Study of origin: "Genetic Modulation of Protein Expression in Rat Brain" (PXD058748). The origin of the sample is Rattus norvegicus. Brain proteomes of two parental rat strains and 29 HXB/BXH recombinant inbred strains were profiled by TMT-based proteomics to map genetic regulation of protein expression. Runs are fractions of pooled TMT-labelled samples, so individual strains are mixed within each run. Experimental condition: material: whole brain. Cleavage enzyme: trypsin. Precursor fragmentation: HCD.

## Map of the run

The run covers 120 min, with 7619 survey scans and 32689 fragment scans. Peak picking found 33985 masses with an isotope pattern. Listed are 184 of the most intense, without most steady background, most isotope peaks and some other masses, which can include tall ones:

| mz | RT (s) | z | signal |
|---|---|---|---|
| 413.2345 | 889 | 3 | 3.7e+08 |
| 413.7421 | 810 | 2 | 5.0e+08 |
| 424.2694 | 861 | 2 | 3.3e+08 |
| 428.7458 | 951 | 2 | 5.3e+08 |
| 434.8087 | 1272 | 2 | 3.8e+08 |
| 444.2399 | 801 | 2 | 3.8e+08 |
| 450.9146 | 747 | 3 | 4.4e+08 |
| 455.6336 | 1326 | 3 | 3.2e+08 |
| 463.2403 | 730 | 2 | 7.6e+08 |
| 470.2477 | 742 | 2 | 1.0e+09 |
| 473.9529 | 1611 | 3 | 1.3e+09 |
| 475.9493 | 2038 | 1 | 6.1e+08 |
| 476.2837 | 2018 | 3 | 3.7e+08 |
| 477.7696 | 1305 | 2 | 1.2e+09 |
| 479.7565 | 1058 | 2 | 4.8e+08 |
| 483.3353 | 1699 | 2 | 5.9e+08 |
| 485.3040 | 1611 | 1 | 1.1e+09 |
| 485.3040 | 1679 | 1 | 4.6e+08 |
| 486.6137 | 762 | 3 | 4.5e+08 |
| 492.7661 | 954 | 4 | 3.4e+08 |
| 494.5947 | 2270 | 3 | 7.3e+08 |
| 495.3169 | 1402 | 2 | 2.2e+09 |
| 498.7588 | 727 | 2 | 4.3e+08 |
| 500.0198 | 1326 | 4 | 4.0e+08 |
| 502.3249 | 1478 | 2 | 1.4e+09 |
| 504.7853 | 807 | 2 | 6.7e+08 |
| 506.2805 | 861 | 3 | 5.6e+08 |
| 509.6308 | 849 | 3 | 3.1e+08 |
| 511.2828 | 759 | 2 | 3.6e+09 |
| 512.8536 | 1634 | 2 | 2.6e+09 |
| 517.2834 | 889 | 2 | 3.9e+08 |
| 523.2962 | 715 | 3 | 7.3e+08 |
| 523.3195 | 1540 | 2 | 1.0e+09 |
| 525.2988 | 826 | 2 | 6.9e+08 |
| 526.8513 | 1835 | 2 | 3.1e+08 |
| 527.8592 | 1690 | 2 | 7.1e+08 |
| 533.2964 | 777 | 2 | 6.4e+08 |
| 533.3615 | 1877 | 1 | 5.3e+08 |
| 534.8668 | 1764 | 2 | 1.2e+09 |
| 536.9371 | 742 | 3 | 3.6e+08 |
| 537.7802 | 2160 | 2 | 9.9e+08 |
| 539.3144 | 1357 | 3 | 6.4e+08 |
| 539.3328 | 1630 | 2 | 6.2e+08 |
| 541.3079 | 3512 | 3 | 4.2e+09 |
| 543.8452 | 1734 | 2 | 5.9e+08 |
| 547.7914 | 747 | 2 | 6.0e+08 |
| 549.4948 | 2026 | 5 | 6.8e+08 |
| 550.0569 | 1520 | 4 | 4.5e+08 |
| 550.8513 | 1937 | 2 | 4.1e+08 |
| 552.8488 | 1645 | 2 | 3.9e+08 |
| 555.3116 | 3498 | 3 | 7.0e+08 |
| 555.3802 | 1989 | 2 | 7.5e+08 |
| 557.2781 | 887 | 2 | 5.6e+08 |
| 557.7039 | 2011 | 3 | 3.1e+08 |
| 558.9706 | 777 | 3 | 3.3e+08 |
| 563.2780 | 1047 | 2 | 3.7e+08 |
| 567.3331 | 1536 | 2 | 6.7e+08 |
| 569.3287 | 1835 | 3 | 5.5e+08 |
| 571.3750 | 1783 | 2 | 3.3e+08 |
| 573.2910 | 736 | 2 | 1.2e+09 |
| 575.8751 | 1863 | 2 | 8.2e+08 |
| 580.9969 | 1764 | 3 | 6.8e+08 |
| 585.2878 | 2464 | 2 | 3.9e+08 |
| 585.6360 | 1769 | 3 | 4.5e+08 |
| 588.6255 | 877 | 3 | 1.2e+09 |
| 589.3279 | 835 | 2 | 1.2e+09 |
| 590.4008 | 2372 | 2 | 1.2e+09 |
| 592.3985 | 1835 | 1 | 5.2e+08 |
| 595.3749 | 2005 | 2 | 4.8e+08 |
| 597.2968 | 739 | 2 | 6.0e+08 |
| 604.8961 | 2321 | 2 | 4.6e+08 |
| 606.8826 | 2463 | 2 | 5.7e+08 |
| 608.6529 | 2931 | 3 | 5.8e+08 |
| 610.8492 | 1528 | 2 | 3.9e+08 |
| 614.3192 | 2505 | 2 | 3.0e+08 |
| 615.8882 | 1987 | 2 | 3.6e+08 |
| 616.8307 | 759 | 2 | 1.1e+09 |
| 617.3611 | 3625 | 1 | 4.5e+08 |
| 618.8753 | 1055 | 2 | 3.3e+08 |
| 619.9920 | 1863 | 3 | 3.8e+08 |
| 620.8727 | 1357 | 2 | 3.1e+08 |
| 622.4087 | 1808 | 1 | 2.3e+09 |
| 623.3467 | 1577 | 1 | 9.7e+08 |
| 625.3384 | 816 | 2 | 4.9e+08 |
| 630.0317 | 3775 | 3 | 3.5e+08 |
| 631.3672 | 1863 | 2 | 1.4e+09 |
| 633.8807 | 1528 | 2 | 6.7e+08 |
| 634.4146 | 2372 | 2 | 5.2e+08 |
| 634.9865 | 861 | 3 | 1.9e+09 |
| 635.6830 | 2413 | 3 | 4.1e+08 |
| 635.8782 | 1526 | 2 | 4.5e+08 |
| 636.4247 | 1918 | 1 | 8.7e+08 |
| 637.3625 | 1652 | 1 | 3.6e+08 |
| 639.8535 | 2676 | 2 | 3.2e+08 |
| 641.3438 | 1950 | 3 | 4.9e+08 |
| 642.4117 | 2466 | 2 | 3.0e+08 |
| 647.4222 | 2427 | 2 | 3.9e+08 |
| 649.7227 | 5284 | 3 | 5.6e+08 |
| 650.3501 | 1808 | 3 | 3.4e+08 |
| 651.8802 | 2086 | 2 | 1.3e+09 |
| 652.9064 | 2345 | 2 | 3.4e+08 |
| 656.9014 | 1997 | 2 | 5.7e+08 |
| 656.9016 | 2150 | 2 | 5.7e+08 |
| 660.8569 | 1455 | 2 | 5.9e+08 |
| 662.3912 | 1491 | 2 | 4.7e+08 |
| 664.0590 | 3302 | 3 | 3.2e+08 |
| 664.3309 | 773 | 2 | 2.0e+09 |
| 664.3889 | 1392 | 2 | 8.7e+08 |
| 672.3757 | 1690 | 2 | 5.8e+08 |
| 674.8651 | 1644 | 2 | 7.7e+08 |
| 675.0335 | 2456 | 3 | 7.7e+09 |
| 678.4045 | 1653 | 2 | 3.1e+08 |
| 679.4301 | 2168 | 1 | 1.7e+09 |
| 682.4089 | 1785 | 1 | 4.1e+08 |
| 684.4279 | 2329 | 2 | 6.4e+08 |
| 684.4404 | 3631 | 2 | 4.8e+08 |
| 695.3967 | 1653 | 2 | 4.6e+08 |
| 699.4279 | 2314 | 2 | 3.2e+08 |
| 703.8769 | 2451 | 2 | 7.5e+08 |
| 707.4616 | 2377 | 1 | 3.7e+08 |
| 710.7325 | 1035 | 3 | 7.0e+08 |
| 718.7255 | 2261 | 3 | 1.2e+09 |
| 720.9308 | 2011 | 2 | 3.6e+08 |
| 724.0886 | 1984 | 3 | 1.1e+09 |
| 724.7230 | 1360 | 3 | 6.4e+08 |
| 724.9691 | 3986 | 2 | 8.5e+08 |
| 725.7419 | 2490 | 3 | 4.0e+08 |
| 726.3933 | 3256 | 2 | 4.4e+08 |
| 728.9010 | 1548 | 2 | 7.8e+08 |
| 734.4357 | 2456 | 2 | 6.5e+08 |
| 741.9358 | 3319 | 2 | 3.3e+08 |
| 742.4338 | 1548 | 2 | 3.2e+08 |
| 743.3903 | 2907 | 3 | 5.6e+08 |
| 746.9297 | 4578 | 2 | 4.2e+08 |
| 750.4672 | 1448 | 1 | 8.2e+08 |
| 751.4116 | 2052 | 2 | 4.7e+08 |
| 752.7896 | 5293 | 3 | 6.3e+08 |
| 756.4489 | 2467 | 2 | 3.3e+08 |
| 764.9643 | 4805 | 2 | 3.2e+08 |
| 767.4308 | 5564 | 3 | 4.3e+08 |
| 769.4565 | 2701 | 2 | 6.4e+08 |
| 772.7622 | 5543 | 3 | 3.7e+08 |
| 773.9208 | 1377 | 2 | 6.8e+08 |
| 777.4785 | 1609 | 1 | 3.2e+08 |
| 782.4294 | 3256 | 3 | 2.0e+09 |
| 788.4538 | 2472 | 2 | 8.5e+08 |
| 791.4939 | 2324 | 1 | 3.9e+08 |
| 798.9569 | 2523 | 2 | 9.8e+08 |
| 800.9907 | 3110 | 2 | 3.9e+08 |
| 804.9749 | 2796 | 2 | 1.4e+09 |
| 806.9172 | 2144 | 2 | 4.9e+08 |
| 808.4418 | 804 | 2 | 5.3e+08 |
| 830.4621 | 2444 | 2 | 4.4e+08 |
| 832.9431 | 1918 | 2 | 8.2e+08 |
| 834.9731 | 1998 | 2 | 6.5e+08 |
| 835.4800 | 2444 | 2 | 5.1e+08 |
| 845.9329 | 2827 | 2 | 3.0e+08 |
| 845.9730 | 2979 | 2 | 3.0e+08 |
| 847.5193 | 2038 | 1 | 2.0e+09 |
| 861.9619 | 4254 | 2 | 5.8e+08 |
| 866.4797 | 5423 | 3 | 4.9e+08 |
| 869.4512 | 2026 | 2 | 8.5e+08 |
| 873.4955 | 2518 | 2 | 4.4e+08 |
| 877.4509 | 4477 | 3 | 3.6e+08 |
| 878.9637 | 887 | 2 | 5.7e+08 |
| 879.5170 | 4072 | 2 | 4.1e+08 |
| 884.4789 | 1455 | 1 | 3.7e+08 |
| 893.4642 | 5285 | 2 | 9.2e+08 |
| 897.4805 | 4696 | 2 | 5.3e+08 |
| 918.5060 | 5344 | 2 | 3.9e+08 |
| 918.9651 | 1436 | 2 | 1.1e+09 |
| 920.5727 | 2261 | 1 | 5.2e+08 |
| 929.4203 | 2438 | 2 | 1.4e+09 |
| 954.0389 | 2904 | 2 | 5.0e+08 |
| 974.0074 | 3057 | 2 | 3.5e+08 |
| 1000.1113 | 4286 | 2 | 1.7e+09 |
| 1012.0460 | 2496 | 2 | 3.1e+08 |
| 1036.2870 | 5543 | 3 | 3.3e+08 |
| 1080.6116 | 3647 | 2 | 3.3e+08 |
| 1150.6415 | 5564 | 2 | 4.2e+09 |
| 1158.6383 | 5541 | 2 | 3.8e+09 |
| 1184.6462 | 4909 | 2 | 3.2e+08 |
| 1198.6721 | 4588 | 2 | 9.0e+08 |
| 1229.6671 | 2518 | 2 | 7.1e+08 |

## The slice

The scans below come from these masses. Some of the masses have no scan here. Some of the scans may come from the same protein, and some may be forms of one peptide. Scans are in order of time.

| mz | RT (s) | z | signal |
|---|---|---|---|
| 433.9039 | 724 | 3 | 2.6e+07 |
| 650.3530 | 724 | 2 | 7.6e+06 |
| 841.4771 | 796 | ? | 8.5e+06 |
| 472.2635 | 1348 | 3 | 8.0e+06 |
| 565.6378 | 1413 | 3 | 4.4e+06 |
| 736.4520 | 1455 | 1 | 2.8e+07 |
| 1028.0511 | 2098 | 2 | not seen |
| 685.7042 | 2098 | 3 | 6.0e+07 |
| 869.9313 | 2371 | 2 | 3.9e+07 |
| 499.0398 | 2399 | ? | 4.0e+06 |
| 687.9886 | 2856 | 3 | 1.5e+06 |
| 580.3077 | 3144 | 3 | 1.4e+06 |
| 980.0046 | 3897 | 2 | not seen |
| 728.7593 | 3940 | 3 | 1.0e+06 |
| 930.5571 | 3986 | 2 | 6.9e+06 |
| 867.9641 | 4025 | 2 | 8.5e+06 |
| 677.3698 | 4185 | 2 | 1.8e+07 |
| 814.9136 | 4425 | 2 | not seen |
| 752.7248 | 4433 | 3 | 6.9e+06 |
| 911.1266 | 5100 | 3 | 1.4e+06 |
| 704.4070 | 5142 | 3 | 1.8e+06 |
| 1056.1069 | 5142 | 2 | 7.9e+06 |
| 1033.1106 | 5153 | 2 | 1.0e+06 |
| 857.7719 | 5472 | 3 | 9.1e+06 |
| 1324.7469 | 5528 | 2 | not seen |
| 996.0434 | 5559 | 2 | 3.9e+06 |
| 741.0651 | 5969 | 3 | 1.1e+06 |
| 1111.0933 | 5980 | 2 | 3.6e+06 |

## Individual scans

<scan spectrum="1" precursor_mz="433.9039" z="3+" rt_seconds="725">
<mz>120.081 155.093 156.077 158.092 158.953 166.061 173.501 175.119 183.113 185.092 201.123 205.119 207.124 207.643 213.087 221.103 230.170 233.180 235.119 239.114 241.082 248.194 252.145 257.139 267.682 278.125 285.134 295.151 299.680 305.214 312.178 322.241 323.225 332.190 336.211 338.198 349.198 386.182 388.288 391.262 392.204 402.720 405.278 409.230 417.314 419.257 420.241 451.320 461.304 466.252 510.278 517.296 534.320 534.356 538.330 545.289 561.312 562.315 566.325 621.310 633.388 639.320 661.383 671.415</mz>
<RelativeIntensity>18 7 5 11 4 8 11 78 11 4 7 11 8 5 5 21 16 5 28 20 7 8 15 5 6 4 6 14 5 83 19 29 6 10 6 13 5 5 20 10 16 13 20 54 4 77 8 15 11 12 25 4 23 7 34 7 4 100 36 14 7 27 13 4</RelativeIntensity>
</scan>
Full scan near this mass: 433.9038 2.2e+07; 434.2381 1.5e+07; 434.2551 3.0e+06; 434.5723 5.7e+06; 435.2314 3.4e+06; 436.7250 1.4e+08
Putative peptide: (tmtpro)-QEVETPHR
Chance of being right: 0.99
Protein: Protein Shroom2 (Shroom2, Q7TP36)
Assignments: {"y1": 175.119, "y2": 312.178, "y3": 409.230, "y3(2+)": 205.119, "y4": 510.278, "y5": 639.320, "b2": 562.315, "b3": 661.383, "y1-NH3": 158.092, "y2-NH3": 295.151, "y3-NH3": 392.204, "y5-H2O": 621.310, "b2-NH3": 545.289, "a1": 405.278, "a2": 534.320, "a3": 633.388, "int PH-CO": 207.124, "int PH": 235.119, "whole tag": 305.214}

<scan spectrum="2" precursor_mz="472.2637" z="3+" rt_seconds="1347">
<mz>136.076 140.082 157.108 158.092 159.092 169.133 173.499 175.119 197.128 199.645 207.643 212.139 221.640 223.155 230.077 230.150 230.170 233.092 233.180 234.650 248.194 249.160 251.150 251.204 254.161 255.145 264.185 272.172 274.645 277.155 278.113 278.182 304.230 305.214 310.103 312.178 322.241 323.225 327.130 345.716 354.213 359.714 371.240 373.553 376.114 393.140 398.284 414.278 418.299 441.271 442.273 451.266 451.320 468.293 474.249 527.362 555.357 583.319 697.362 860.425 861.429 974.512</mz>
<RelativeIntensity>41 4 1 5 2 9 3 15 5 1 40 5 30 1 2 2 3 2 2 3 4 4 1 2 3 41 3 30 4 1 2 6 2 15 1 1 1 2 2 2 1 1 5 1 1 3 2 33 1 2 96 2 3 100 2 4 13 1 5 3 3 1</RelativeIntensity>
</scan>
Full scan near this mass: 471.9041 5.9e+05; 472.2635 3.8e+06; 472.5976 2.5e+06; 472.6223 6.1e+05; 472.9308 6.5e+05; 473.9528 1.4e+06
Putative peptide: (tmtpro)-HLYNDPVPR
Chance of being right: 0.99
Protein: Cyclin-dependent kinase-like 5 (Cdkl5, A0ABK0LP10)
Assignments: {"y1": 175.119, "y2": 272.172, "y3": 371.240, "y4": 468.293, "y4(2+)": 234.650, "y5": 583.319, "y6": 697.362, "y7": 860.425, "b1": 442.273, "b1(2+)": 221.640, "b2": 555.357, "b2(2+)": 278.182, "b3(2+)": 359.714, "b5(2+)": 474.249, "y1-H2O": 157.108, "y1-NH3": 158.092, "y2-H2O": 254.161, "y2-NH3": 255.145, "y3-NH3": 354.213, "y4-NH3": 451.266, "a1": 414.278, "a2": 527.362, "int PV-CO": 169.133, "int PV": 197.128, "int ND": 230.077, "int LY-CO": 249.160, "int LY": 277.155, "int YN": 278.113, "int NDP": 327.130, "int YND": 393.140, "immonium Y": 136.076, "whole tag": 305.214, "y7 13C": 861.429}

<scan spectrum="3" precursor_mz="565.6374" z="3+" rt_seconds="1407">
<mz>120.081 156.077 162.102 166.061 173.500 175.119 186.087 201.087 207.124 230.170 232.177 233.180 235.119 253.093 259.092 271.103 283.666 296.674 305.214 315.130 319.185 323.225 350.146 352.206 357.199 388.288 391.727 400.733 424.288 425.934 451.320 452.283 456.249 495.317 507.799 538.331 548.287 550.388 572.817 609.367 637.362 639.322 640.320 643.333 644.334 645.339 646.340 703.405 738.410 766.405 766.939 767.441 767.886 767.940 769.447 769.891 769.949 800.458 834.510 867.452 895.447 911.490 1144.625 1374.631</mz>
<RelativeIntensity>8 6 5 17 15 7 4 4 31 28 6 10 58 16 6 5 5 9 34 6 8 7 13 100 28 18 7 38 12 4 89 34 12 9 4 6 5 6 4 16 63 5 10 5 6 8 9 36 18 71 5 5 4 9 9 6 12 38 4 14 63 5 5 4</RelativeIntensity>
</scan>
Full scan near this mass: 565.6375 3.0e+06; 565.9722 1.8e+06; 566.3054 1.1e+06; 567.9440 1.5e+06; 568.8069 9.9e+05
Putative peptide: (tmtpro)-FNAEEPHDK(tmtpro)
Chance of being right: 0.99
Protein: Paternally-expressed gene 3 protein (Peg3, A0A8I5Y6D0)
Assignments: {"y1": 451.320, "y3": 703.405, "y3(2+)": 352.206, "y4": 800.458, "y4(2+)": 400.733, "b1": 452.283, "b3": 637.362, "b4": 766.405, "b5": 895.447, "y4-H2O(2+)": 391.727, "y5-H2O": 911.490, "y5-H2O(2+)": 456.249, "a1": 424.288, "a2": 538.331, "a3": 609.367, "a4": 738.410, "a5": 867.452, "int NA": 186.087, "int AE": 201.087, "int PH-CO": 207.124, "int PH": 235.119, "int HD": 253.093, "int EE": 259.092, "int NAE": 315.130, "int PHD": 350.146, "immonium F": 120.081, "whole tag": 305.214}

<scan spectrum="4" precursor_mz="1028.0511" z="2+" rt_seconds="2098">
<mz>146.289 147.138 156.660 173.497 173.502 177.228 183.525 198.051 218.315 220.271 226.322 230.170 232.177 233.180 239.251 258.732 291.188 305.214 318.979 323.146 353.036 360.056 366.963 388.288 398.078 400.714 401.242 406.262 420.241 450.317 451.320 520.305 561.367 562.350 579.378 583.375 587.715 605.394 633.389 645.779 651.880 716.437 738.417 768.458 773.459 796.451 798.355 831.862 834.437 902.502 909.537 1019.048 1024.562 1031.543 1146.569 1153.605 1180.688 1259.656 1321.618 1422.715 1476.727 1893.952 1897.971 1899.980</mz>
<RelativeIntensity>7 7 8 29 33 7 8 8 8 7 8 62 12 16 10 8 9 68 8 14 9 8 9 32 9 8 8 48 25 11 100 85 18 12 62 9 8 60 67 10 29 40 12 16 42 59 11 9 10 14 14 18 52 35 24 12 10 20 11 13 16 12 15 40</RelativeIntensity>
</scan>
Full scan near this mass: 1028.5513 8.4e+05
Putative peptide: (tmtpro)-TNIYLDEEGHQK(tmtpro)
Chance of being right: 0.99
Protein: Phosphatidylinositol 4-kinase alpha (Pi4ka, O08662)
Assignments: {"y1": 451.320, "y2": 579.378, "y3": 716.437, "y4": 773.459, "y5": 902.502, "y6": 1031.543, "y7": 1146.569, "y8": 1259.656, "y9": 1422.715, "b1": 406.262, "b2": 520.305, "b3": 633.389, "b4": 796.451, "b5": 909.537, "b6": 1024.562, "b7": 1153.605, "b10": 1476.727, "y2-H2O": 561.367, "y2-NH3": 562.350, "a3": 605.394, "a4": 768.458, "prec-H2O(2+)": 1019.048, "int GHQ": 323.146, "whole tag": 305.214}

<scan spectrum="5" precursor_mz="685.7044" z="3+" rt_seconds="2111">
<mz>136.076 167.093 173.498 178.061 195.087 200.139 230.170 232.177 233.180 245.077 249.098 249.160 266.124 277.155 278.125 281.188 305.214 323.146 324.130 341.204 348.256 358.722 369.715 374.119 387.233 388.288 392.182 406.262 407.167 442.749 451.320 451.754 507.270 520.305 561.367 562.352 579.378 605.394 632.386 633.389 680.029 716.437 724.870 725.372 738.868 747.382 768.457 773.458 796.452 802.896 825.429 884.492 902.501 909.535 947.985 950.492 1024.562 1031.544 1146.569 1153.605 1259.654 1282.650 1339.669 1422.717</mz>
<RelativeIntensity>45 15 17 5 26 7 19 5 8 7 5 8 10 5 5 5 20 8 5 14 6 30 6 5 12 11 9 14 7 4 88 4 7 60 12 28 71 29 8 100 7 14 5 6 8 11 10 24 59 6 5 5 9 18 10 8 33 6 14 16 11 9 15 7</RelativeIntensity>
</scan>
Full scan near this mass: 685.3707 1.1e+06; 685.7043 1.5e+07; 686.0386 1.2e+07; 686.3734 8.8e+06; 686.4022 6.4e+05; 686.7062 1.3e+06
Same neutral mass as scan 4, at another charge and at about the same time. The peaks in common include scan 4's y2, y3, y4, y5, y6, y7, y8 and y9.
Putative peptide: (tmtpro)-TNIYLDEEGHQK(tmtpro)
Chance of being right: 0.99
Protein: Phosphatidylinositol 4-kinase alpha (Pi4ka, O08662)
Assignments: {"y1": 451.320, "y2": 579.378, "y3": 716.437, "y3(2+)": 358.722, "y4": 773.458, "y4(2+)": 387.233, "y5": 902.501, "y5(2+)": 451.754, "y6": 1031.544, "y7": 1146.569, "y8": 1259.654, "y9": 1422.717, "y11(2+)": 825.429, "b1": 406.262, "b2": 520.305, "b3": 633.389, "b4": 796.452, "b5": 909.535, "b6": 1024.562, "b7": 1153.605, "b8": 1282.650, "b9": 1339.669, "b10(2+)": 738.868, "b11(2+)": 802.896, "y2-H2O": 561.367, "y2-NH3": 562.352, "y5-H2O": 884.492, "y5-H2O(2+)": 442.749, "y6-H2O(2+)": 507.270, "a3": 605.394, "a4": 768.457, "prec-NH3(3+)": 680.029, "int GH-CO": 167.093, "int GH": 195.087, "int DE": 245.077, "int IY-CO": 249.160, "int HQ": 266.124, "int IY": 277.155, "int GHQ": 323.146, "int EGH": 324.130, "int DEE": 374.119, "int YLD": 392.182, "immonium Y": 136.076, "whole tag": 305.214}

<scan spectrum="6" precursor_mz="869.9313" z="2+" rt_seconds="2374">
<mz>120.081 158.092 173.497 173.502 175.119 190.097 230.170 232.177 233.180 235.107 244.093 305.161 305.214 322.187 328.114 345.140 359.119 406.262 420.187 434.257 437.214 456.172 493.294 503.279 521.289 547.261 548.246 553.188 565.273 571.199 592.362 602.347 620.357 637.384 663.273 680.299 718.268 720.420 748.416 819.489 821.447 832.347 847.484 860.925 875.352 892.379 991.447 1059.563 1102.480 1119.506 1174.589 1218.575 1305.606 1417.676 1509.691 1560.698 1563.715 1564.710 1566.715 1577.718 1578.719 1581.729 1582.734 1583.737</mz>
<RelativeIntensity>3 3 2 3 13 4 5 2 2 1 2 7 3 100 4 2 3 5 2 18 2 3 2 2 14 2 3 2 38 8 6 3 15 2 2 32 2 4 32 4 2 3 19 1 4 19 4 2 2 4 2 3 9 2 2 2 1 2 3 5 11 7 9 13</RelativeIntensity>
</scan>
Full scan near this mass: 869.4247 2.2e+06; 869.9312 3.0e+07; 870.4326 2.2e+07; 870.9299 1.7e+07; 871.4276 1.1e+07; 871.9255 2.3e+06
Putative peptide: (tmtpro)-ESVQVPDDQDFR
Chance of being right: 0.99
Protein: StAR-related lipid transfer domain containing 10 (Stard10, Q5BJN1)
Assignments: {"y1": 175.119, "y2": 322.187, "y3": 437.214, "y4": 565.273, "y5": 680.299, "y7": 892.379, "y8": 991.447, "y9": 1119.506, "y10": 1218.575, "y11": 1305.606, "b1": 434.257, "b2": 521.289, "b3": 620.357, "b4": 748.416, "b5": 847.484, "b7": 1059.563, "b8": 1174.589, "b10": 1417.676, "y1-NH3": 158.092, "y2-NH3": 305.161, "y3-NH3": 420.187, "y4-H2O": 547.261, "y4-NH3": 548.246, "y5-NH3": 663.273, "y7-NH3": 875.352, "y9-NH3": 1102.480, "b2-H2O": 503.279, "b3-H2O": 602.347, "a1": 406.262, "a2": 493.294, "a3": 592.362, "a4": 720.420, "a5": 819.489, "prec-H2O(2+)": 860.925, "int DQ": 244.093, "int PDD": 328.114, "int DDQ": 359.119, "int PDDQ": 456.172, "int PDDQD": 571.199, "int PDDQDF": 718.268, "immonium F": 120.081, "whole tag": 305.214}

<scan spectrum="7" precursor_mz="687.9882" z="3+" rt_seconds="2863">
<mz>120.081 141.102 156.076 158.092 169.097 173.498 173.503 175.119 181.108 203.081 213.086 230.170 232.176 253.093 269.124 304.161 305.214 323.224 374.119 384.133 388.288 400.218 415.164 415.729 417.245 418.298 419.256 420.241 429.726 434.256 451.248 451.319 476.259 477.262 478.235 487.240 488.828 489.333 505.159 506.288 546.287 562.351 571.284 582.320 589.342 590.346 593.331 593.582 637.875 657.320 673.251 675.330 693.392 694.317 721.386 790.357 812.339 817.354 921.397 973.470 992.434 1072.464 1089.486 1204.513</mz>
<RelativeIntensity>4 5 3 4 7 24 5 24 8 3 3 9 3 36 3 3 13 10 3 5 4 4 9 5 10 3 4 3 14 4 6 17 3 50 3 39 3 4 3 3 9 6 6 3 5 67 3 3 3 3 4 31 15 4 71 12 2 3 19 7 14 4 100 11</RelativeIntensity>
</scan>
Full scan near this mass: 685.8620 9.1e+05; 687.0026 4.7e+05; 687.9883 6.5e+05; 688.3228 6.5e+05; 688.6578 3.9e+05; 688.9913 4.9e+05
Putative peptide: (tmtpro)-GDLMHDPAMDEELER
Chance of being right: 0.99
Protein: Centriolar satellite-associated tubulin polyglutamylase complex regulator 1 (Cstpp1, Q5M9F0)
Assignments: {"y1": 175.119, "y2": 304.161, "y3": 417.245, "y4": 546.287, "y5": 675.330, "y6": 790.357, "y7": 921.397, "y8": 992.434, "y9": 1089.486, "y10": 1204.513, "b2": 477.262, "b3": 590.346, "b4": 721.386, "b5(2+)": 429.726, "b6": 973.470, "b6(2+)": 487.240, "b8(2+)": 571.284, "b10(2+)": 694.317, "y1-NH3": 158.092, "y3-NH3": 400.218, "y5-H2O": 657.320, "y9-NH3": 1072.464, "b6-H2O(2+)": 478.235, "a3": 562.351, "a4": 693.392, "int PA-CO": 141.102, "int PA": 169.097, "int DP": 213.086, "int HD": 253.093, "int DEE": 374.119, "int MHD": 384.133, "int DPAM": 415.164, "int MDEE": 505.159, "int PAMDEE": 673.251, "whole tag": 305.214}

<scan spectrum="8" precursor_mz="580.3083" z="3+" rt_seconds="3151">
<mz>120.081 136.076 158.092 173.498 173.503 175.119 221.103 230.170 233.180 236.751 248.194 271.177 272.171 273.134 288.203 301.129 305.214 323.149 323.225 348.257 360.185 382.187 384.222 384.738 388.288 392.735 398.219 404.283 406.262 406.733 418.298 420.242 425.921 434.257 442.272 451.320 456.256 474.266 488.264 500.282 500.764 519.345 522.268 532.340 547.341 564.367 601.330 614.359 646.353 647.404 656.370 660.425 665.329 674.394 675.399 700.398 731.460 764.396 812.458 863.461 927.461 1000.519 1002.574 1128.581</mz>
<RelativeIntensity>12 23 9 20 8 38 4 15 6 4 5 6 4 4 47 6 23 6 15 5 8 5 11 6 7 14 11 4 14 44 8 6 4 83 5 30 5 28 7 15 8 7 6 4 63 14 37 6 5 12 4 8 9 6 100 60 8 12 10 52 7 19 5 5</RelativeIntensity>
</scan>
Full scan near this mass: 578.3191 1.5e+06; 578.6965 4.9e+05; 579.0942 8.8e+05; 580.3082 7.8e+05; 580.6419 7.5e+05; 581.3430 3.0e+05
Putative peptide: (tmtpro)-ELQHYVTM(ox)ELR
Chance of being right: 0.99
Protein: Serine/threonine-protein kinase mTOR (Mtor, P42346)
Assignments: {"y1": 175.119, "y2": 288.203, "y5": 665.329, "y6": 764.396, "y7": 927.461, "b1": 434.257, "b2": 547.341, "b3": 675.399, "b4": 812.458, "b4(2+)": 406.733, "b5(2+)": 488.264, "y1-NH3": 158.092, "y2-NH3": 271.177, "y4-CH4SO": 500.282, "y5-CH4SO": 601.330, "y6-CH4SO": 700.398, "y7-CH4SO": 863.461, "y8-CH4SO": 1000.519, "y9-CH4SO": 1128.581, "b4-NH3(2+)": 398.219, "a1": 406.262, "a2": 519.345, "a3": 647.404, "int HY-CO": 273.134, "int HY": 301.129, "immonium Y": 136.076, "whole tag": 305.214}

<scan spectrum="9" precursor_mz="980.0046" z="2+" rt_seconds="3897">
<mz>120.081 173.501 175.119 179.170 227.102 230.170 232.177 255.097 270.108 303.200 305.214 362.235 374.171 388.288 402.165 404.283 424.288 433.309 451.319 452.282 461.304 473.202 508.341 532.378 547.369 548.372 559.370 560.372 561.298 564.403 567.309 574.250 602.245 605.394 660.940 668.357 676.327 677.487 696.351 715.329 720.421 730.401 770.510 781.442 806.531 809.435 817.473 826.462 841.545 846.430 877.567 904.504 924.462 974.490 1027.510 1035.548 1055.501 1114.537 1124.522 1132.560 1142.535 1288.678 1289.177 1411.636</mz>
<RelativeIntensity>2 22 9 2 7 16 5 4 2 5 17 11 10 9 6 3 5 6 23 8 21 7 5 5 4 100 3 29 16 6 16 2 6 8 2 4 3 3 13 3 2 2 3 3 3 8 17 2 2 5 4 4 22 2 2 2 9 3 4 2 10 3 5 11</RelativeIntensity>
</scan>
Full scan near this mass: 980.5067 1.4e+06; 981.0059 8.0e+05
Putative peptide: (tmtpro)-FDELDMSPGDPK(tmtpro)
Chance of being right: 0.99
Protein: Potential RabGAP (Tbc1d10a, Q566D9)
Assignments: {"y1": 451.319, "y2": 548.372, "y4": 720.421, "y5": 817.473, "y6": 904.504, "y7": 1035.548, "b1": 452.282, "b2": 567.309, "b3": 696.351, "b4": 809.435, "b5": 924.462, "b6": 1055.501, "b7": 1142.535, "b10": 1411.636, "y1-H2O": 433.309, "y8-H2O": 1132.560, "b7-H2O": 1124.522, "a1": 424.288, "a3": 668.357, "a4": 781.442, "a6": 1027.510, "a7": 1114.537, "int PGD": 270.108, "immonium F": 120.081, "whole tag": 305.214}

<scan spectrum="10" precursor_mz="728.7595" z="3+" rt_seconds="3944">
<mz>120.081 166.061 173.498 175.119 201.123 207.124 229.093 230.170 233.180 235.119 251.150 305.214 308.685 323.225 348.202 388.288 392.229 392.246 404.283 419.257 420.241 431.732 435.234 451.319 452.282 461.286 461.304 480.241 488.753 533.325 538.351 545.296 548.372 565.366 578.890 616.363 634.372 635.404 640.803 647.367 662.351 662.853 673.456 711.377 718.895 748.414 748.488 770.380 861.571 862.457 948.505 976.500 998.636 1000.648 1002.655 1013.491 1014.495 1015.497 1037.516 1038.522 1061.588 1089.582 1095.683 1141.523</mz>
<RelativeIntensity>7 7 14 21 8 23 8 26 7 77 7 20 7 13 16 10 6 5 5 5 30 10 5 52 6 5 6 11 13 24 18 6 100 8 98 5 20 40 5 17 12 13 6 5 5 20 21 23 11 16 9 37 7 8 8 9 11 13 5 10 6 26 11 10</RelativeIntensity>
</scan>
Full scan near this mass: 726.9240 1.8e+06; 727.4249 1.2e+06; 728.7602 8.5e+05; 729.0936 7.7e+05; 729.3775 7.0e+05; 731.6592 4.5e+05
Putative peptide: (tmtpro)-DLTNNNIPHLLSPK(tmtpro)
Chance of being right: 0.99
Protein: Cyclin-dependent kinase-like 5 (Cdkl5, A0ABK0LP10)
Assignments: {"y1": 451.319, "y2": 548.372, "y3": 635.404, "y4": 748.488, "y5": 861.571, "y6": 998.636, "y7": 1095.683, "b1": 420.241, "b2": 533.325, "b3": 634.372, "b4": 748.414, "b5": 862.457, "b6": 976.500, "b7": 1089.582, "b9(2+)": 662.351, "b10(2+)": 718.895, "b3-H2O": 616.363, "a1": 392.246, "a6": 948.505, "a7": 1061.588, "int LS": 201.123, "int PH-CO": 207.124, "int NN": 229.093, "int PH": 235.119, "int HL": 251.150, "int IPH": 348.202, "int IPHL": 461.286, "whole tag": 305.214, "b9(2+) 13C": 662.853}

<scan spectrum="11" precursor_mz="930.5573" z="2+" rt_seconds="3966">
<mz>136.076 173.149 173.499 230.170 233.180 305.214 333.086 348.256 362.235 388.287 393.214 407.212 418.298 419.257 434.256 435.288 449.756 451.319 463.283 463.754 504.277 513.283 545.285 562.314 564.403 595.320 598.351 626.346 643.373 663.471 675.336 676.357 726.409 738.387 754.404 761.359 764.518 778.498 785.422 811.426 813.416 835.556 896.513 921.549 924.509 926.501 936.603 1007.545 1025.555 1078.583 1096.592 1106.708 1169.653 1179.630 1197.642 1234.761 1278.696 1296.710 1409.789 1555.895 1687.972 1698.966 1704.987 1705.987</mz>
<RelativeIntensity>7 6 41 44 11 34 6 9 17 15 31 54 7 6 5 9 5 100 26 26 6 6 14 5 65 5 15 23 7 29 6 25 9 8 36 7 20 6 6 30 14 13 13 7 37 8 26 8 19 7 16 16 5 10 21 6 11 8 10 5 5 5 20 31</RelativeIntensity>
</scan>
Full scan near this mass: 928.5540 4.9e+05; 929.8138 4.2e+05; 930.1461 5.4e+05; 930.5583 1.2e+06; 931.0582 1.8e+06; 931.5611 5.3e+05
Putative peptide: (tmtpro)-GTYQGLTATVLK(tmtpro)
Chance of being right: 0.99
Protein: Tricarboxylate transport protein, mitochondrial (Slc25a1, P32089)
Assignments: {"y1": 451.319, "y2": 564.403, "y3": 663.471, "y4": 764.518, "y5": 835.556, "y6": 936.603, "y8": 1106.708, "y9": 1234.761, "b1": 362.235, "b2": 463.283, "b3": 626.346, "b4": 754.404, "b5": 811.426, "b6": 924.509, "b7": 1025.555, "b8": 1096.592, "b9": 1197.642, "b10": 1296.710, "b11": 1409.789, "b7-H2O": 1007.545, "b8-H2O": 1078.583, "b9-H2O": 1179.630, "b10-H2O": 1278.696, "a2": 435.288, "a3": 598.351, "a4": 726.409, "a6": 896.513, "a9": 1169.653, "prec-H2O(2+)": 921.549, "immonium Y": 136.076, "whole tag": 305.214}

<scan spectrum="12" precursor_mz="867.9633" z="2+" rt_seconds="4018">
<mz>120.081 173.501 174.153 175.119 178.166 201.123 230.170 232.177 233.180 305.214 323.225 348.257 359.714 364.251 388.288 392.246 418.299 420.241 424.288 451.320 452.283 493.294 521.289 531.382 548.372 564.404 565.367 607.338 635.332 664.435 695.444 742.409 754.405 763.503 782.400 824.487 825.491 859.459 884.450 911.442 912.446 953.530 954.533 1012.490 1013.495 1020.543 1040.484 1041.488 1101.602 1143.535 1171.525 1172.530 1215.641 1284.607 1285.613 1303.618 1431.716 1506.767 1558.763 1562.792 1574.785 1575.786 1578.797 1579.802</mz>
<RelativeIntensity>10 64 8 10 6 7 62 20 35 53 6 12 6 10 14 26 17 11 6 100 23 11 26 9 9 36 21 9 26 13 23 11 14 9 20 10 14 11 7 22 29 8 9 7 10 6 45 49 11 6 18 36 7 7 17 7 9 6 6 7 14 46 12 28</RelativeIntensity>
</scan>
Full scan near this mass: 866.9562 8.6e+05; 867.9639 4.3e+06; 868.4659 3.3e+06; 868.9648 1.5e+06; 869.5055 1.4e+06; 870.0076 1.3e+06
Putative peptide: (tmtpro)-SENFEEMLK(tmtpro)
Chance of being right: 0.99
Protein: Cellular retinoic acid-binding protein 2 (Crabp2, P51673)
Assignments: {"y1": 451.320, "y2": 564.404, "y3": 695.444, "y4": 824.487, "y5": 953.530, "b1": 392.246, "b2": 521.289, "b3": 635.332, "b4": 782.400, "b5": 911.442, "b6": 1040.484, "b7": 1171.525, "b8": 1284.607, "a1": 364.251, "a2": 493.294, "a3": 607.338, "a4": 754.405, "a6": 1012.490, "a7": 1143.535, "prec-NH3(2+)": 859.459, "immonium F": 120.081, "whole tag": 305.214, "y5 13C": 954.533, "b6 13C": 1041.488}

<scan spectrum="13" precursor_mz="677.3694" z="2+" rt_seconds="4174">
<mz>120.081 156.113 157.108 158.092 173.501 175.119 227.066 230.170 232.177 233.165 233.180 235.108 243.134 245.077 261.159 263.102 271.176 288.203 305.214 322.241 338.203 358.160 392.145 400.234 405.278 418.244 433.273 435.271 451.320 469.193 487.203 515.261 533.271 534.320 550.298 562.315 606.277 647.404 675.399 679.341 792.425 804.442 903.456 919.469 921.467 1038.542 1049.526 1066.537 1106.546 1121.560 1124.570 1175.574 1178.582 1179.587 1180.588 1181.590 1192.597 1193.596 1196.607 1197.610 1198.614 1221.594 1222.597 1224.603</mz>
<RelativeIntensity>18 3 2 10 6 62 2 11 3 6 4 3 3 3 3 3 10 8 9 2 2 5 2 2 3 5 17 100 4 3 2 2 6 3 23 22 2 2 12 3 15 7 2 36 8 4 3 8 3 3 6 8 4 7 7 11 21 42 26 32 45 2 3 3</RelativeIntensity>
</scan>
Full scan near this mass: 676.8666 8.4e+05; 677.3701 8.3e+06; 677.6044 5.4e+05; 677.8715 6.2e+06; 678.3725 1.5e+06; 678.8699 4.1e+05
Putative peptide: (tmtpro)-QELEDFLR
Chance of being right: 0.99
Protein: Rab GTPase-binding effector protein 1 (Rabep1, O35550)
Assignments: {"y1": 175.119, "y2": 288.203, "y3": 435.271, "y4": 550.298, "y5": 679.341, "y6": 792.425, "y7": 921.467, "b1": 433.273, "b2": 562.315, "b3": 675.399, "b4": 804.442, "b5": 919.469, "b6": 1066.537, "y1-H2O": 157.108, "y1-NH3": 158.092, "y2-NH3": 271.176, "y3-NH3": 418.244, "y4-NH3": 533.271, "y7-H2O": 903.456, "a1": 405.278, "a2": 534.320, "a3": 647.404, "a6": 1038.542, "int ED-H2O": 227.066, "int FL-CO": 233.165, "int DF-CO": 235.108, "int EL": 243.134, "int ED": 245.077, "int FL": 261.159, "int DF": 263.102, "int LED": 358.160, "int EDF": 392.145, "int ELED": 487.203, "immonium F": 120.081, "whole tag": 305.214}

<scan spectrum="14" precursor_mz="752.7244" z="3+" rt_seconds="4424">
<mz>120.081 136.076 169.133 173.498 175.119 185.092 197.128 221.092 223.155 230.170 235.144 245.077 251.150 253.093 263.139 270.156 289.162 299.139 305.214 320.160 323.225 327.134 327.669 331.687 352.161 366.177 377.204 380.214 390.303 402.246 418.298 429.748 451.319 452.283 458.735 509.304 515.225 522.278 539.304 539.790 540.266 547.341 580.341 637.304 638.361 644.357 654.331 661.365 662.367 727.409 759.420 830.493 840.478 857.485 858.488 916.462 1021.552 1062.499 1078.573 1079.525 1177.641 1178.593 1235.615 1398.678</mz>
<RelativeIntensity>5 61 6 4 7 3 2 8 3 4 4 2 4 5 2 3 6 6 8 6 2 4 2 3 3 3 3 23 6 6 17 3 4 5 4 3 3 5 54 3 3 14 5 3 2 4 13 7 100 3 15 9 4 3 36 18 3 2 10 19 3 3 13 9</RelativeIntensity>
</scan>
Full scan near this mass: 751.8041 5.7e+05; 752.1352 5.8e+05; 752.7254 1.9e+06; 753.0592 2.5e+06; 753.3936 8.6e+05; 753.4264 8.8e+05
Putative peptide: (tmtpro)-IEDPVYGVYYVDHINR
Chance of being right: 0.99
Protein: Membrane-associated guanylate kinase, WW and PDZ domain-containing protein 1 (Magi1, Q4L1J4)
Assignments: {"y1": 175.119, "y2": 289.162, "y3": 402.246, "y4": 539.304, "y4(2+)": 270.156, "y5": 654.331, "y5(2+)": 327.669, "y6(2+)": 377.204, "y7": 916.462, "y7(2+)": 458.735, "y8": 1079.525, "y8(2+)": 540.266, "y9": 1178.593, "y10": 1235.615, "y11": 1398.678, "b1": 418.298, "b2": 547.341, "b3": 662.367, "b4": 759.420, "b5": 858.488, "b6": 1021.552, "b7": 1078.573, "b8": 1177.641, "y4-NH3": 522.278, "y5-NH3": 637.304, "y8-NH3": 1062.499, "b3-H2O": 644.357, "b5-H2O": 840.478, "a1": 390.303, "a5": 830.493, "int PV-CO": 169.133, "int PV": 197.128, "int YG": 221.092, "int HI-CO": 223.155, "int VY-CO": 235.144, "int ED": 245.077, "int HI": 251.150, "int DH": 253.093, "int VY": 263.139, "int YY-CO": 299.139, "int VYG": 320.160, "int YY": 327.134, "int VDH": 352.161, "int DHI": 366.177, "int YVDH": 515.225, "immonium Y": 136.076, "whole tag": 305.214}

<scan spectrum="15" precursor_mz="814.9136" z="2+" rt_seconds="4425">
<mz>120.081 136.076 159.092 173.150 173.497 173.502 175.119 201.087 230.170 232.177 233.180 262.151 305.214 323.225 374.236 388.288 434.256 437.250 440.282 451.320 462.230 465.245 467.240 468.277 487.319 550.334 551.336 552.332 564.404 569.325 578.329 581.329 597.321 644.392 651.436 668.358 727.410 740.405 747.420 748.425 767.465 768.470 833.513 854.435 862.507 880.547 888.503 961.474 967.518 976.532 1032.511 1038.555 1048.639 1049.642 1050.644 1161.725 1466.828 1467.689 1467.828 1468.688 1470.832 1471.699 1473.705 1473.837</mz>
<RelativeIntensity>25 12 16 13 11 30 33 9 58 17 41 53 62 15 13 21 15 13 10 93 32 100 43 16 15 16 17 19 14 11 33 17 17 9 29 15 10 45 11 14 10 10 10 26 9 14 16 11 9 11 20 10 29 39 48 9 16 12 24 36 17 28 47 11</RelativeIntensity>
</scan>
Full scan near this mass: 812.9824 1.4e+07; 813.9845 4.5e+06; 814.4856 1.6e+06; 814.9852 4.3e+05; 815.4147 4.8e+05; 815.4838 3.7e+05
Putative peptide: (tmtpro)-YEAWLAEAESR
Chance of being right: 0.99
Protein: Cdc42-interacting protein 4 (Trip10, P97531)
Assignments: {"y1": 175.119, "y2": 262.151, "y4": 462.230, "y8": 961.474, "y9": 1032.511, "b1": 468.277, "b2": 597.321, "b3": 668.358, "b4": 854.435, "b5": 967.518, "b6": 1038.555, "a1": 440.282, "a2": 569.325, "immonium Y": 136.076, "immonium W": 159.092, "whole tag": 305.214}

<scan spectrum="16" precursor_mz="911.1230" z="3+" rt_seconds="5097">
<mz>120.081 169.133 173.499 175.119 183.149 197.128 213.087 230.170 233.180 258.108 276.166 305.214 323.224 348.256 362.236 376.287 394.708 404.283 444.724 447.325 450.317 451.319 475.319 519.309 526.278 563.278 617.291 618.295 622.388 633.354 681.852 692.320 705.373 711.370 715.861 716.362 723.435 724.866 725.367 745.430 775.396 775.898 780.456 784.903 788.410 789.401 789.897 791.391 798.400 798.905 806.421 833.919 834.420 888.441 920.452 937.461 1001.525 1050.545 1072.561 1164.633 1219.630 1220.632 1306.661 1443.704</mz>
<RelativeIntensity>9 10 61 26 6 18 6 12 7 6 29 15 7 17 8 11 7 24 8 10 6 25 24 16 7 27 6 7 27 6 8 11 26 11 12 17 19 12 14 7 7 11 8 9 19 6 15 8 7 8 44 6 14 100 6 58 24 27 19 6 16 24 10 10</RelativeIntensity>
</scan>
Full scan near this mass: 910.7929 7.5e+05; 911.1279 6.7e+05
Putative peptide: (tmtpro)-VDGETMIIM(ox)DSFALPVEGTETR
Chance of being right: 0.99
Protein: COP9 signalosome complex subunit 5 (Cops5, F7EUU4)
Assignments: {"y1": 175.119, "y2": 276.166, "y5": 563.278, "y6": 692.320, "y7": 791.391, "y8": 888.441, "y8(2+)": 444.724, "y9": 1001.525, "y10": 1072.561, "y11": 1219.630, "y12": 1306.661, "b1": 404.283, "b2": 519.309, "b4": 705.373, "b5": 806.421, "b6": 937.461, "b7": 1050.545, "b5-H2O": 788.410, "a1": 376.287, "int PV-CO": 169.133, "int PV": 197.128, "immonium F": 120.081, "whole tag": 305.214, "y11 13C": 1220.632}

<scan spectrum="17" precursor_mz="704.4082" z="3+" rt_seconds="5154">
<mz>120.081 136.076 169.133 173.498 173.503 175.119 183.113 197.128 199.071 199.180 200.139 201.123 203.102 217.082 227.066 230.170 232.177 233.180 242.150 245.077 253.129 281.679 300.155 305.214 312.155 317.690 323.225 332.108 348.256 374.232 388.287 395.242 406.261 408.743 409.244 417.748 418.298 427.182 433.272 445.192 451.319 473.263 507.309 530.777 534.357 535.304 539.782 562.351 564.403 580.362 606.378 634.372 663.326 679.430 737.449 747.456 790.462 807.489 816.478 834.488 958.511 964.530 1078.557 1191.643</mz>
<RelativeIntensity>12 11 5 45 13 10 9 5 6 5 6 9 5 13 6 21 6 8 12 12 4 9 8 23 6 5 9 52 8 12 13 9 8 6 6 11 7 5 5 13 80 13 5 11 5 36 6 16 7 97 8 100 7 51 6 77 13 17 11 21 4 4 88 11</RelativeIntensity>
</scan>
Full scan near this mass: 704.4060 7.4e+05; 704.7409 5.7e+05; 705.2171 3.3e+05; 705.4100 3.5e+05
Putative peptide: (tmtpro)-TEVLSEDLLQVEK(tmtpro)
Chance of being right: 0.99
Protein: Rho GTPase-activating protein 44 (Arhgap44, F1LQX4)
Assignments: {"y1": 451.319, "y2": 580.362, "y3": 679.430, "y4": 807.489, "b1": 406.261, "b2": 535.304, "b3": 634.372, "b4": 747.456, "b5": 834.488, "b7": 1078.557, "b8": 1191.643, "y2-H2O": 562.351, "y2-H2O(2+)": 281.679, "y4-NH3": 790.462, "y4-H2O(2+)": 395.242, "b5-H2O": 816.478, "a2": 507.309, "a3": 606.378, "int LS-H2O": 183.113, "int SE-H2O": 199.071, "int LS": 201.123, "int SE": 217.082, "int ED-H2O": 227.066, "int LQ": 242.150, "int ED": 245.077, "int SED": 332.108, "int LSED": 445.192, "whole tag": 305.214}

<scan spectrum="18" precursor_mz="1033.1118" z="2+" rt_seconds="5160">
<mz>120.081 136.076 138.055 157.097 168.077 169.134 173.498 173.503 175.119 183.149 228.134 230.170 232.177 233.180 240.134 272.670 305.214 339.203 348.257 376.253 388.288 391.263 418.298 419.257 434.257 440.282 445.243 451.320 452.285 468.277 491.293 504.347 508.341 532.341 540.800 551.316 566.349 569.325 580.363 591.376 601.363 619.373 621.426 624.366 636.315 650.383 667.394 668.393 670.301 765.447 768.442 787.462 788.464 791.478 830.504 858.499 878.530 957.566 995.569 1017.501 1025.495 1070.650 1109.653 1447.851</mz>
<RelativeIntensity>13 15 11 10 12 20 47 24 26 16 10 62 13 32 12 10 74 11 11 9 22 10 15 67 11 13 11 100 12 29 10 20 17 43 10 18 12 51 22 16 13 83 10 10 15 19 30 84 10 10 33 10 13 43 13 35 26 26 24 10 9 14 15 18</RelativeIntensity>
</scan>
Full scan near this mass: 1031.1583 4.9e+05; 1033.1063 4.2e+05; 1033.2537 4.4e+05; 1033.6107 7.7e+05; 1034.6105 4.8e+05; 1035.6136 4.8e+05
Putative peptide: (tmtpro)-NLSPAAVINLTSEK(tmtpro)
Chance of being right: 0.99
Protein: Amyloid beta precursor protein binding family B member 2 (Apbb2, A0A8I6A9I8)
Assignments: {"y1": 451.320, "y2": 580.363, "y3": 667.394, "y4": 768.442, "y6": 995.569, "b1": 419.257, "b2": 532.341, "b3": 619.373, "b5": 787.462, "b6": 858.499, "b7": 957.566, "b8": 1070.650, "b3-H2O": 601.363, "a1": 391.263, "a2": 504.347, "a3": 591.376, "a6": 830.504, "int PAA": 240.134, "int PAAV": 339.203, "int PAAVI": 452.285, "whole tag": 305.214}

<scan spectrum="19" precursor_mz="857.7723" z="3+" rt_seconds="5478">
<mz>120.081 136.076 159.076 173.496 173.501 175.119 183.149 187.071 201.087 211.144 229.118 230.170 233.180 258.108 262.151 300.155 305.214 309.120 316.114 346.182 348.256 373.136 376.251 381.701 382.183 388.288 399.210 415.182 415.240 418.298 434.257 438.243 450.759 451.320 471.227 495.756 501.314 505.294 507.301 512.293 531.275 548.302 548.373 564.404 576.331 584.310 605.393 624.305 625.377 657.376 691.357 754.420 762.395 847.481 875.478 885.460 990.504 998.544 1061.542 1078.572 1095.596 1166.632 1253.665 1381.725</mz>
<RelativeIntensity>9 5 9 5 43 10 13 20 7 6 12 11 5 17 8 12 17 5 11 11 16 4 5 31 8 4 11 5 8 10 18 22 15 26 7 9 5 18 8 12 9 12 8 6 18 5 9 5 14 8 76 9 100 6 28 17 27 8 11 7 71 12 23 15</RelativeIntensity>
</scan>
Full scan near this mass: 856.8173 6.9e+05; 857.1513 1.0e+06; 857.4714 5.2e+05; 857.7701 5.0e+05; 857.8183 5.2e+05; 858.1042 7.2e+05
Putative peptide: (tmtpro)-EAADAIDAEGASAPLMELLHSR
Chance of being right: 0.99
Protein: Junction plakoglobin (Jup, Q6P0K8)
Assignments: {"y1": 175.119, "y2": 262.151, "y3": 399.210, "y4": 512.293, "y5": 625.377, "y6": 754.420, "y7": 885.460, "y8": 998.544, "y9": 1095.596, "y9(2+)": 548.302, "y10": 1166.632, "y11": 1253.665, "y13": 1381.725, "b1": 434.257, "b2": 505.294, "b3": 576.331, "b4": 691.357, "b5": 762.395, "b6": 875.478, "b7": 990.504, "b8": 1061.542, "y3-NH3": 382.183, "y9-NH3": 1078.572, "a6": 847.481, "int AS": 159.076, "int PL-CO": 183.149, "int AD": 187.071, "int AE": 201.087, "int PL": 211.144, "int ID": 229.118, "int AAD": 258.108, "int DAI": 300.155, "int DAE": 316.114, "int DAEG": 373.136, "int DAID": 415.182, "int PLME": 471.227, "int PLMEL": 584.310, "whole tag": 305.214}

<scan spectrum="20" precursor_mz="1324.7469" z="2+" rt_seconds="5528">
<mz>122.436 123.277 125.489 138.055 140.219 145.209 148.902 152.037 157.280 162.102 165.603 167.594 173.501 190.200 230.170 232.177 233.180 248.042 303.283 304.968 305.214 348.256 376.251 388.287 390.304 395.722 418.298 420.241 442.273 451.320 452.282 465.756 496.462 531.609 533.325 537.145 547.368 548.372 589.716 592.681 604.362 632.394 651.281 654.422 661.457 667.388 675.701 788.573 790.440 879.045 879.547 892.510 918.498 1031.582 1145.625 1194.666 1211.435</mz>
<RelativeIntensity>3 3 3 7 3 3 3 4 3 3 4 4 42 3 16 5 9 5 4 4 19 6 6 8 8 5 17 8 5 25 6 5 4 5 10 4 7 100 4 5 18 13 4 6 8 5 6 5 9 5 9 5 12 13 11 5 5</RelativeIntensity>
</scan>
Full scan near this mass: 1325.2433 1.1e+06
Putative peptide: (tmtpro)-LGEWQLNLQGINESTIPK(tmtpro)
Chance of being right: 0.99
Protein: Serine/threonine-protein kinase mTOR (Mtor, P42346)
Assignments: {"y1": 451.320, "y2": 548.372, "y3": 661.457, "b1": 418.298, "b3": 604.362, "b4": 790.440, "b5": 918.498, "b6": 1031.582, "b7": 1145.625, "a1": 390.304, "whole tag": 305.214}

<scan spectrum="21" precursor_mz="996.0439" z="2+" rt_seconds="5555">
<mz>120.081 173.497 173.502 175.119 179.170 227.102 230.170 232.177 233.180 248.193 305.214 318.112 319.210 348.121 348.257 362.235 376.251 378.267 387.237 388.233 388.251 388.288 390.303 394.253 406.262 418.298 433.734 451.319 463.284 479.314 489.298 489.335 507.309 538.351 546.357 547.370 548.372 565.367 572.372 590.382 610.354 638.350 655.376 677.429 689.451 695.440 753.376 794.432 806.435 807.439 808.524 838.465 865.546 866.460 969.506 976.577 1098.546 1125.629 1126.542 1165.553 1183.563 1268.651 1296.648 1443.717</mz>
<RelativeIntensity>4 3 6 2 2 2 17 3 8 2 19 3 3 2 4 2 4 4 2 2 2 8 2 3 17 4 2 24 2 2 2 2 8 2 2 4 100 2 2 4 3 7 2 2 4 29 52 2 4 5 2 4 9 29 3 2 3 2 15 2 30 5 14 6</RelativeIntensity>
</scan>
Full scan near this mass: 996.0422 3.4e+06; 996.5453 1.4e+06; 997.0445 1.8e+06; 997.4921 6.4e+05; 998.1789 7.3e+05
Putative peptide: (tmtpro)-TTMDLMEGIFPK(tmtpro)
Chance of being right: 0.99
Protein: Protein Shroom2 (Shroom2, Q7TP36)
Assignments: {"y1": 451.319, "y2": 548.372, "y3": 695.440, "y4": 808.524, "y5": 865.546, "y7": 1125.629, "b1": 406.262, "b2": 507.309, "b3": 638.350, "b4": 753.376, "b5": 866.460, "b7": 1126.542, "b8": 1183.563, "b9": 1296.648, "b10": 1443.717, "y3-H2O": 677.429, "y6-H2O": 976.577, "b2-H2O": 489.298, "b8-H2O": 1165.553, "a1": 378.267, "a2": 479.314, "a3": 610.354, "a5": 838.465, "a7": 1098.546, "a9": 1268.651, "int MEG": 318.112, "int TMD": 348.121, "immonium F": 120.081, "whole tag": 305.214}

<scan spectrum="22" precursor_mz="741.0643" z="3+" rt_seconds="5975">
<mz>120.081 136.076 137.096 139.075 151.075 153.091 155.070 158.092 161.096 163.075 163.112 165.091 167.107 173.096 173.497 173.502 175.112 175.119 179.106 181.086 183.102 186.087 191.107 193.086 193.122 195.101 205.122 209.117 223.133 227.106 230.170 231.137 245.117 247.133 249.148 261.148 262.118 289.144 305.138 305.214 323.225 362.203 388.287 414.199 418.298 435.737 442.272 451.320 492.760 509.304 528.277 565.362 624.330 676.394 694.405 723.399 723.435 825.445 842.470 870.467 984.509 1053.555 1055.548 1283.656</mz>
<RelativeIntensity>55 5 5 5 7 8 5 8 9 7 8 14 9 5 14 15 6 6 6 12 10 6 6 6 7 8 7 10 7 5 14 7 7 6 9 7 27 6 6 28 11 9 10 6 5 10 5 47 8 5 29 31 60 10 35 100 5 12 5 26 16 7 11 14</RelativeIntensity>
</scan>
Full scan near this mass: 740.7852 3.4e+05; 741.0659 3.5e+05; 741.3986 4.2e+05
Putative peptide: (tmtpro)-GFDVFNALDLMENK(tmtpro)
Chance of being right: 0.99
Protein: Glycylpeptide N-tetradecanoyltransferase 1 (Nmt1, Q8K1Q0)
Assignments: {"y1": 451.320, "y2": 565.362, "y3": 694.405, "y4": 825.445, "y6": 1053.555, "b2": 509.304, "b3": 624.330, "b4": 723.399, "b5": 870.467, "b6": 984.509, "b7": 1055.548, "b9": 1283.656, "y3-H2O": 676.394, "a5": 842.470, "int NA-CO": 158.092, "int NA": 186.087, "int FN": 262.118, "int NALD": 414.199, "immonium F": 120.081, "whole tag": 305.214}

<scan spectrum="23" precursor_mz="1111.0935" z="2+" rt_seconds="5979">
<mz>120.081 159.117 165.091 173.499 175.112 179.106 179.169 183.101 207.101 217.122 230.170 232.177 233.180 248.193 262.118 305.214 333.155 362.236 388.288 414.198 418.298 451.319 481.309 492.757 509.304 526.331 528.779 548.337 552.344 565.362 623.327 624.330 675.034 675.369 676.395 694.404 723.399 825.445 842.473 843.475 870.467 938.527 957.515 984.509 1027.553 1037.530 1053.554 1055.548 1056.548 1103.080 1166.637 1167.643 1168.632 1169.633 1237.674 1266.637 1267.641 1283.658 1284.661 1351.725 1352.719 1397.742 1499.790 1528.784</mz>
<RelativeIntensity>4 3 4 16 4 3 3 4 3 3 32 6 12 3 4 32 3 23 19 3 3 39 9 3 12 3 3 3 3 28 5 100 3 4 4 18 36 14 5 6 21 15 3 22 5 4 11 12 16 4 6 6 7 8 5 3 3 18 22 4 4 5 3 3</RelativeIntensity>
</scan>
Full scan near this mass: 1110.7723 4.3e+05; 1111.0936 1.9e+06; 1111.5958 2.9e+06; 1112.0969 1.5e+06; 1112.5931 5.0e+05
The same neutral mass as scan 22, at another charge and at about the same time. The peaks in common include scan 22's b6, b7, b9, y1, y2, y3, y4 and y6.
Putative peptide: (tmtpro)-GFDVFNALDLMENK(tmtpro)
Chance of being right: 0.99
Protein: Glycylpeptide N-tetradecanoyltransferase 1 (Nmt1, Q8K1Q0)
Assignments: {"y1": 451.319, "y2": 565.362, "y3": 694.404, "y4": 825.445, "y5": 938.527, "y6": 1053.554, "y7": 1166.637, "y8": 1237.674, "y9": 1351.725, "b1": 362.236, "b2": 509.304, "b3": 624.330, "b4": 723.399, "b5": 870.467, "b6": 984.509, "b7": 1055.548, "b8": 1168.632, "b9": 1283.658, "y2-NH3": 548.337, "y3-H2O": 676.395, "b7-H2O": 1037.530, "b9-NH3": 1266.637, "a2": 481.309, "a5": 842.473, "a7": 1027.553, "int FN": 262.118, "int FNA": 333.155, "int NALD": 414.198, "immonium F": 120.081, "whole tag": 305.214, "y7 13C": 1167.643, "b8 13C": 1169.633, "b9-NH3 13C": 1267.641, "b9 13C": 1284.661, "y9 13C": 1352.719}

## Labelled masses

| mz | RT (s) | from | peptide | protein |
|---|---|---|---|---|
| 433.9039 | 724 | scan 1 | (tmtpro)-QEVETPHR | Shroom2 |
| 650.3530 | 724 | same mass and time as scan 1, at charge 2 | (tmtpro)-QEVETPHR | Shroom2 |
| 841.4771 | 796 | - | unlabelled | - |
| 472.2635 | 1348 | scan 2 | (tmtpro)-HLYNDPVPR | Cdkl5 |
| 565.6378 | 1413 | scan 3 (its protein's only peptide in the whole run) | (tmtpro)-FNAEEPHDK(tmtpro) | Peg3 (rests on one peptide) |
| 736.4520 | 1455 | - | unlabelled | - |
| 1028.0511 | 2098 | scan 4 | (tmtpro)-TNIYLDEEGHQK(tmtpro) | Pi4ka |
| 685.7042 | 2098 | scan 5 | (tmtpro)-TNIYLDEEGHQK(tmtpro) | Pi4ka |
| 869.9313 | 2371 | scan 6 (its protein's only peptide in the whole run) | (tmtpro)-ESVQVPDDQDFR | Stard10 (rests on one peptide) |
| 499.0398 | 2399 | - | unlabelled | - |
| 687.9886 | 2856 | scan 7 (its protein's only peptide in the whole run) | (tmtpro)-GDLMHDPAMDEELER | Cstpp1 (rests on one peptide) |
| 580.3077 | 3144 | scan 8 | (tmtpro)-ELQHYVTM(ox)ELR | Mtor |
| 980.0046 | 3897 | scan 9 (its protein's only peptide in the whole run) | (tmtpro)-FDELDMSPGDPK(tmtpro) | Tbc1d10a (rests on one peptide) |
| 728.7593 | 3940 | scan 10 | (tmtpro)-DLTNNNIPHLLSPK(tmtpro) | Cdkl5 |
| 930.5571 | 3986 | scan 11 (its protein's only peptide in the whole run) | (tmtpro)-GTYQGLTATVLK(tmtpro) | Slc25a1 (rests on one peptide) |
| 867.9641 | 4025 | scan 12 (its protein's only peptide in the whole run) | (tmtpro)-SENFEEMLK(tmtpro) | Crabp2 (rests on one peptide) |
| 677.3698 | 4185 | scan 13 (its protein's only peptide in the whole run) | (tmtpro)-QELEDFLR | Rabep1 (rests on one peptide) |
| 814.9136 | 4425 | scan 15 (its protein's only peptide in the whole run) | (tmtpro)-YEAWLAEAESR | Trip10 (rests on one peptide) |
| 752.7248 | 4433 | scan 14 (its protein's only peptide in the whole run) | (tmtpro)-IEDPVYGVYYVDHINR | Magi1 (rests on one peptide) |
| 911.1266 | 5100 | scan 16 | (tmtpro)-VDGETMIIM(ox)DSFALPVEGTETR | Cops5 |
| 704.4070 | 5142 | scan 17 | (tmtpro)-TEVLSEDLLQVEK(tmtpro) | Arhgap44 |
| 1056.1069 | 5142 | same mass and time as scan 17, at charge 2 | (tmtpro)-TEVLSEDLLQVEK(tmtpro) | Arhgap44 |
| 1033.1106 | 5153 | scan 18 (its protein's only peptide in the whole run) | (tmtpro)-NLSPAAVINLTSEK(tmtpro) | Apbb2 (rests on one peptide) |
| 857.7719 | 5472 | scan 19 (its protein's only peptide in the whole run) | (tmtpro)-EAADAIDAEGASAPLMELLHSR | Jup (rests on one peptide) |
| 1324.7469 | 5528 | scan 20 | (tmtpro)-LGEWQLNLQGINESTIPK(tmtpro) | Mtor |
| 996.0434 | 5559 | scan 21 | (tmtpro)-TTMDLMEGIFPK(tmtpro) | Shroom2 |
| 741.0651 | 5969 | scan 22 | (tmtpro)-GFDVFNALDLMENK(tmtpro) | Nmt1 |
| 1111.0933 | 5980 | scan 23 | (tmtpro)-GFDVFNALDLMENK(tmtpro) | Nmt1 |

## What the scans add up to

- Scans 1 and 21: 2 peptides of Protein Shroom2 (Shroom2, Q7TP36). These scans cover residues 1043-1050 and 1117-1128 of its 1423 residues.
- Scans 2 and 10: 2 peptides of Cyclin-dependent kinase-like 5 (Cdkl5, A0ABK0LP10). These scans cover residues 396-409 and 702-710 of its 1001 residues.
- Scans 8 and 20: 2 peptides of Serine/threonine-protein kinase mTOR (Mtor, P42346). These scans cover residues 43-53 and 1754-1771 of its 2549 residues.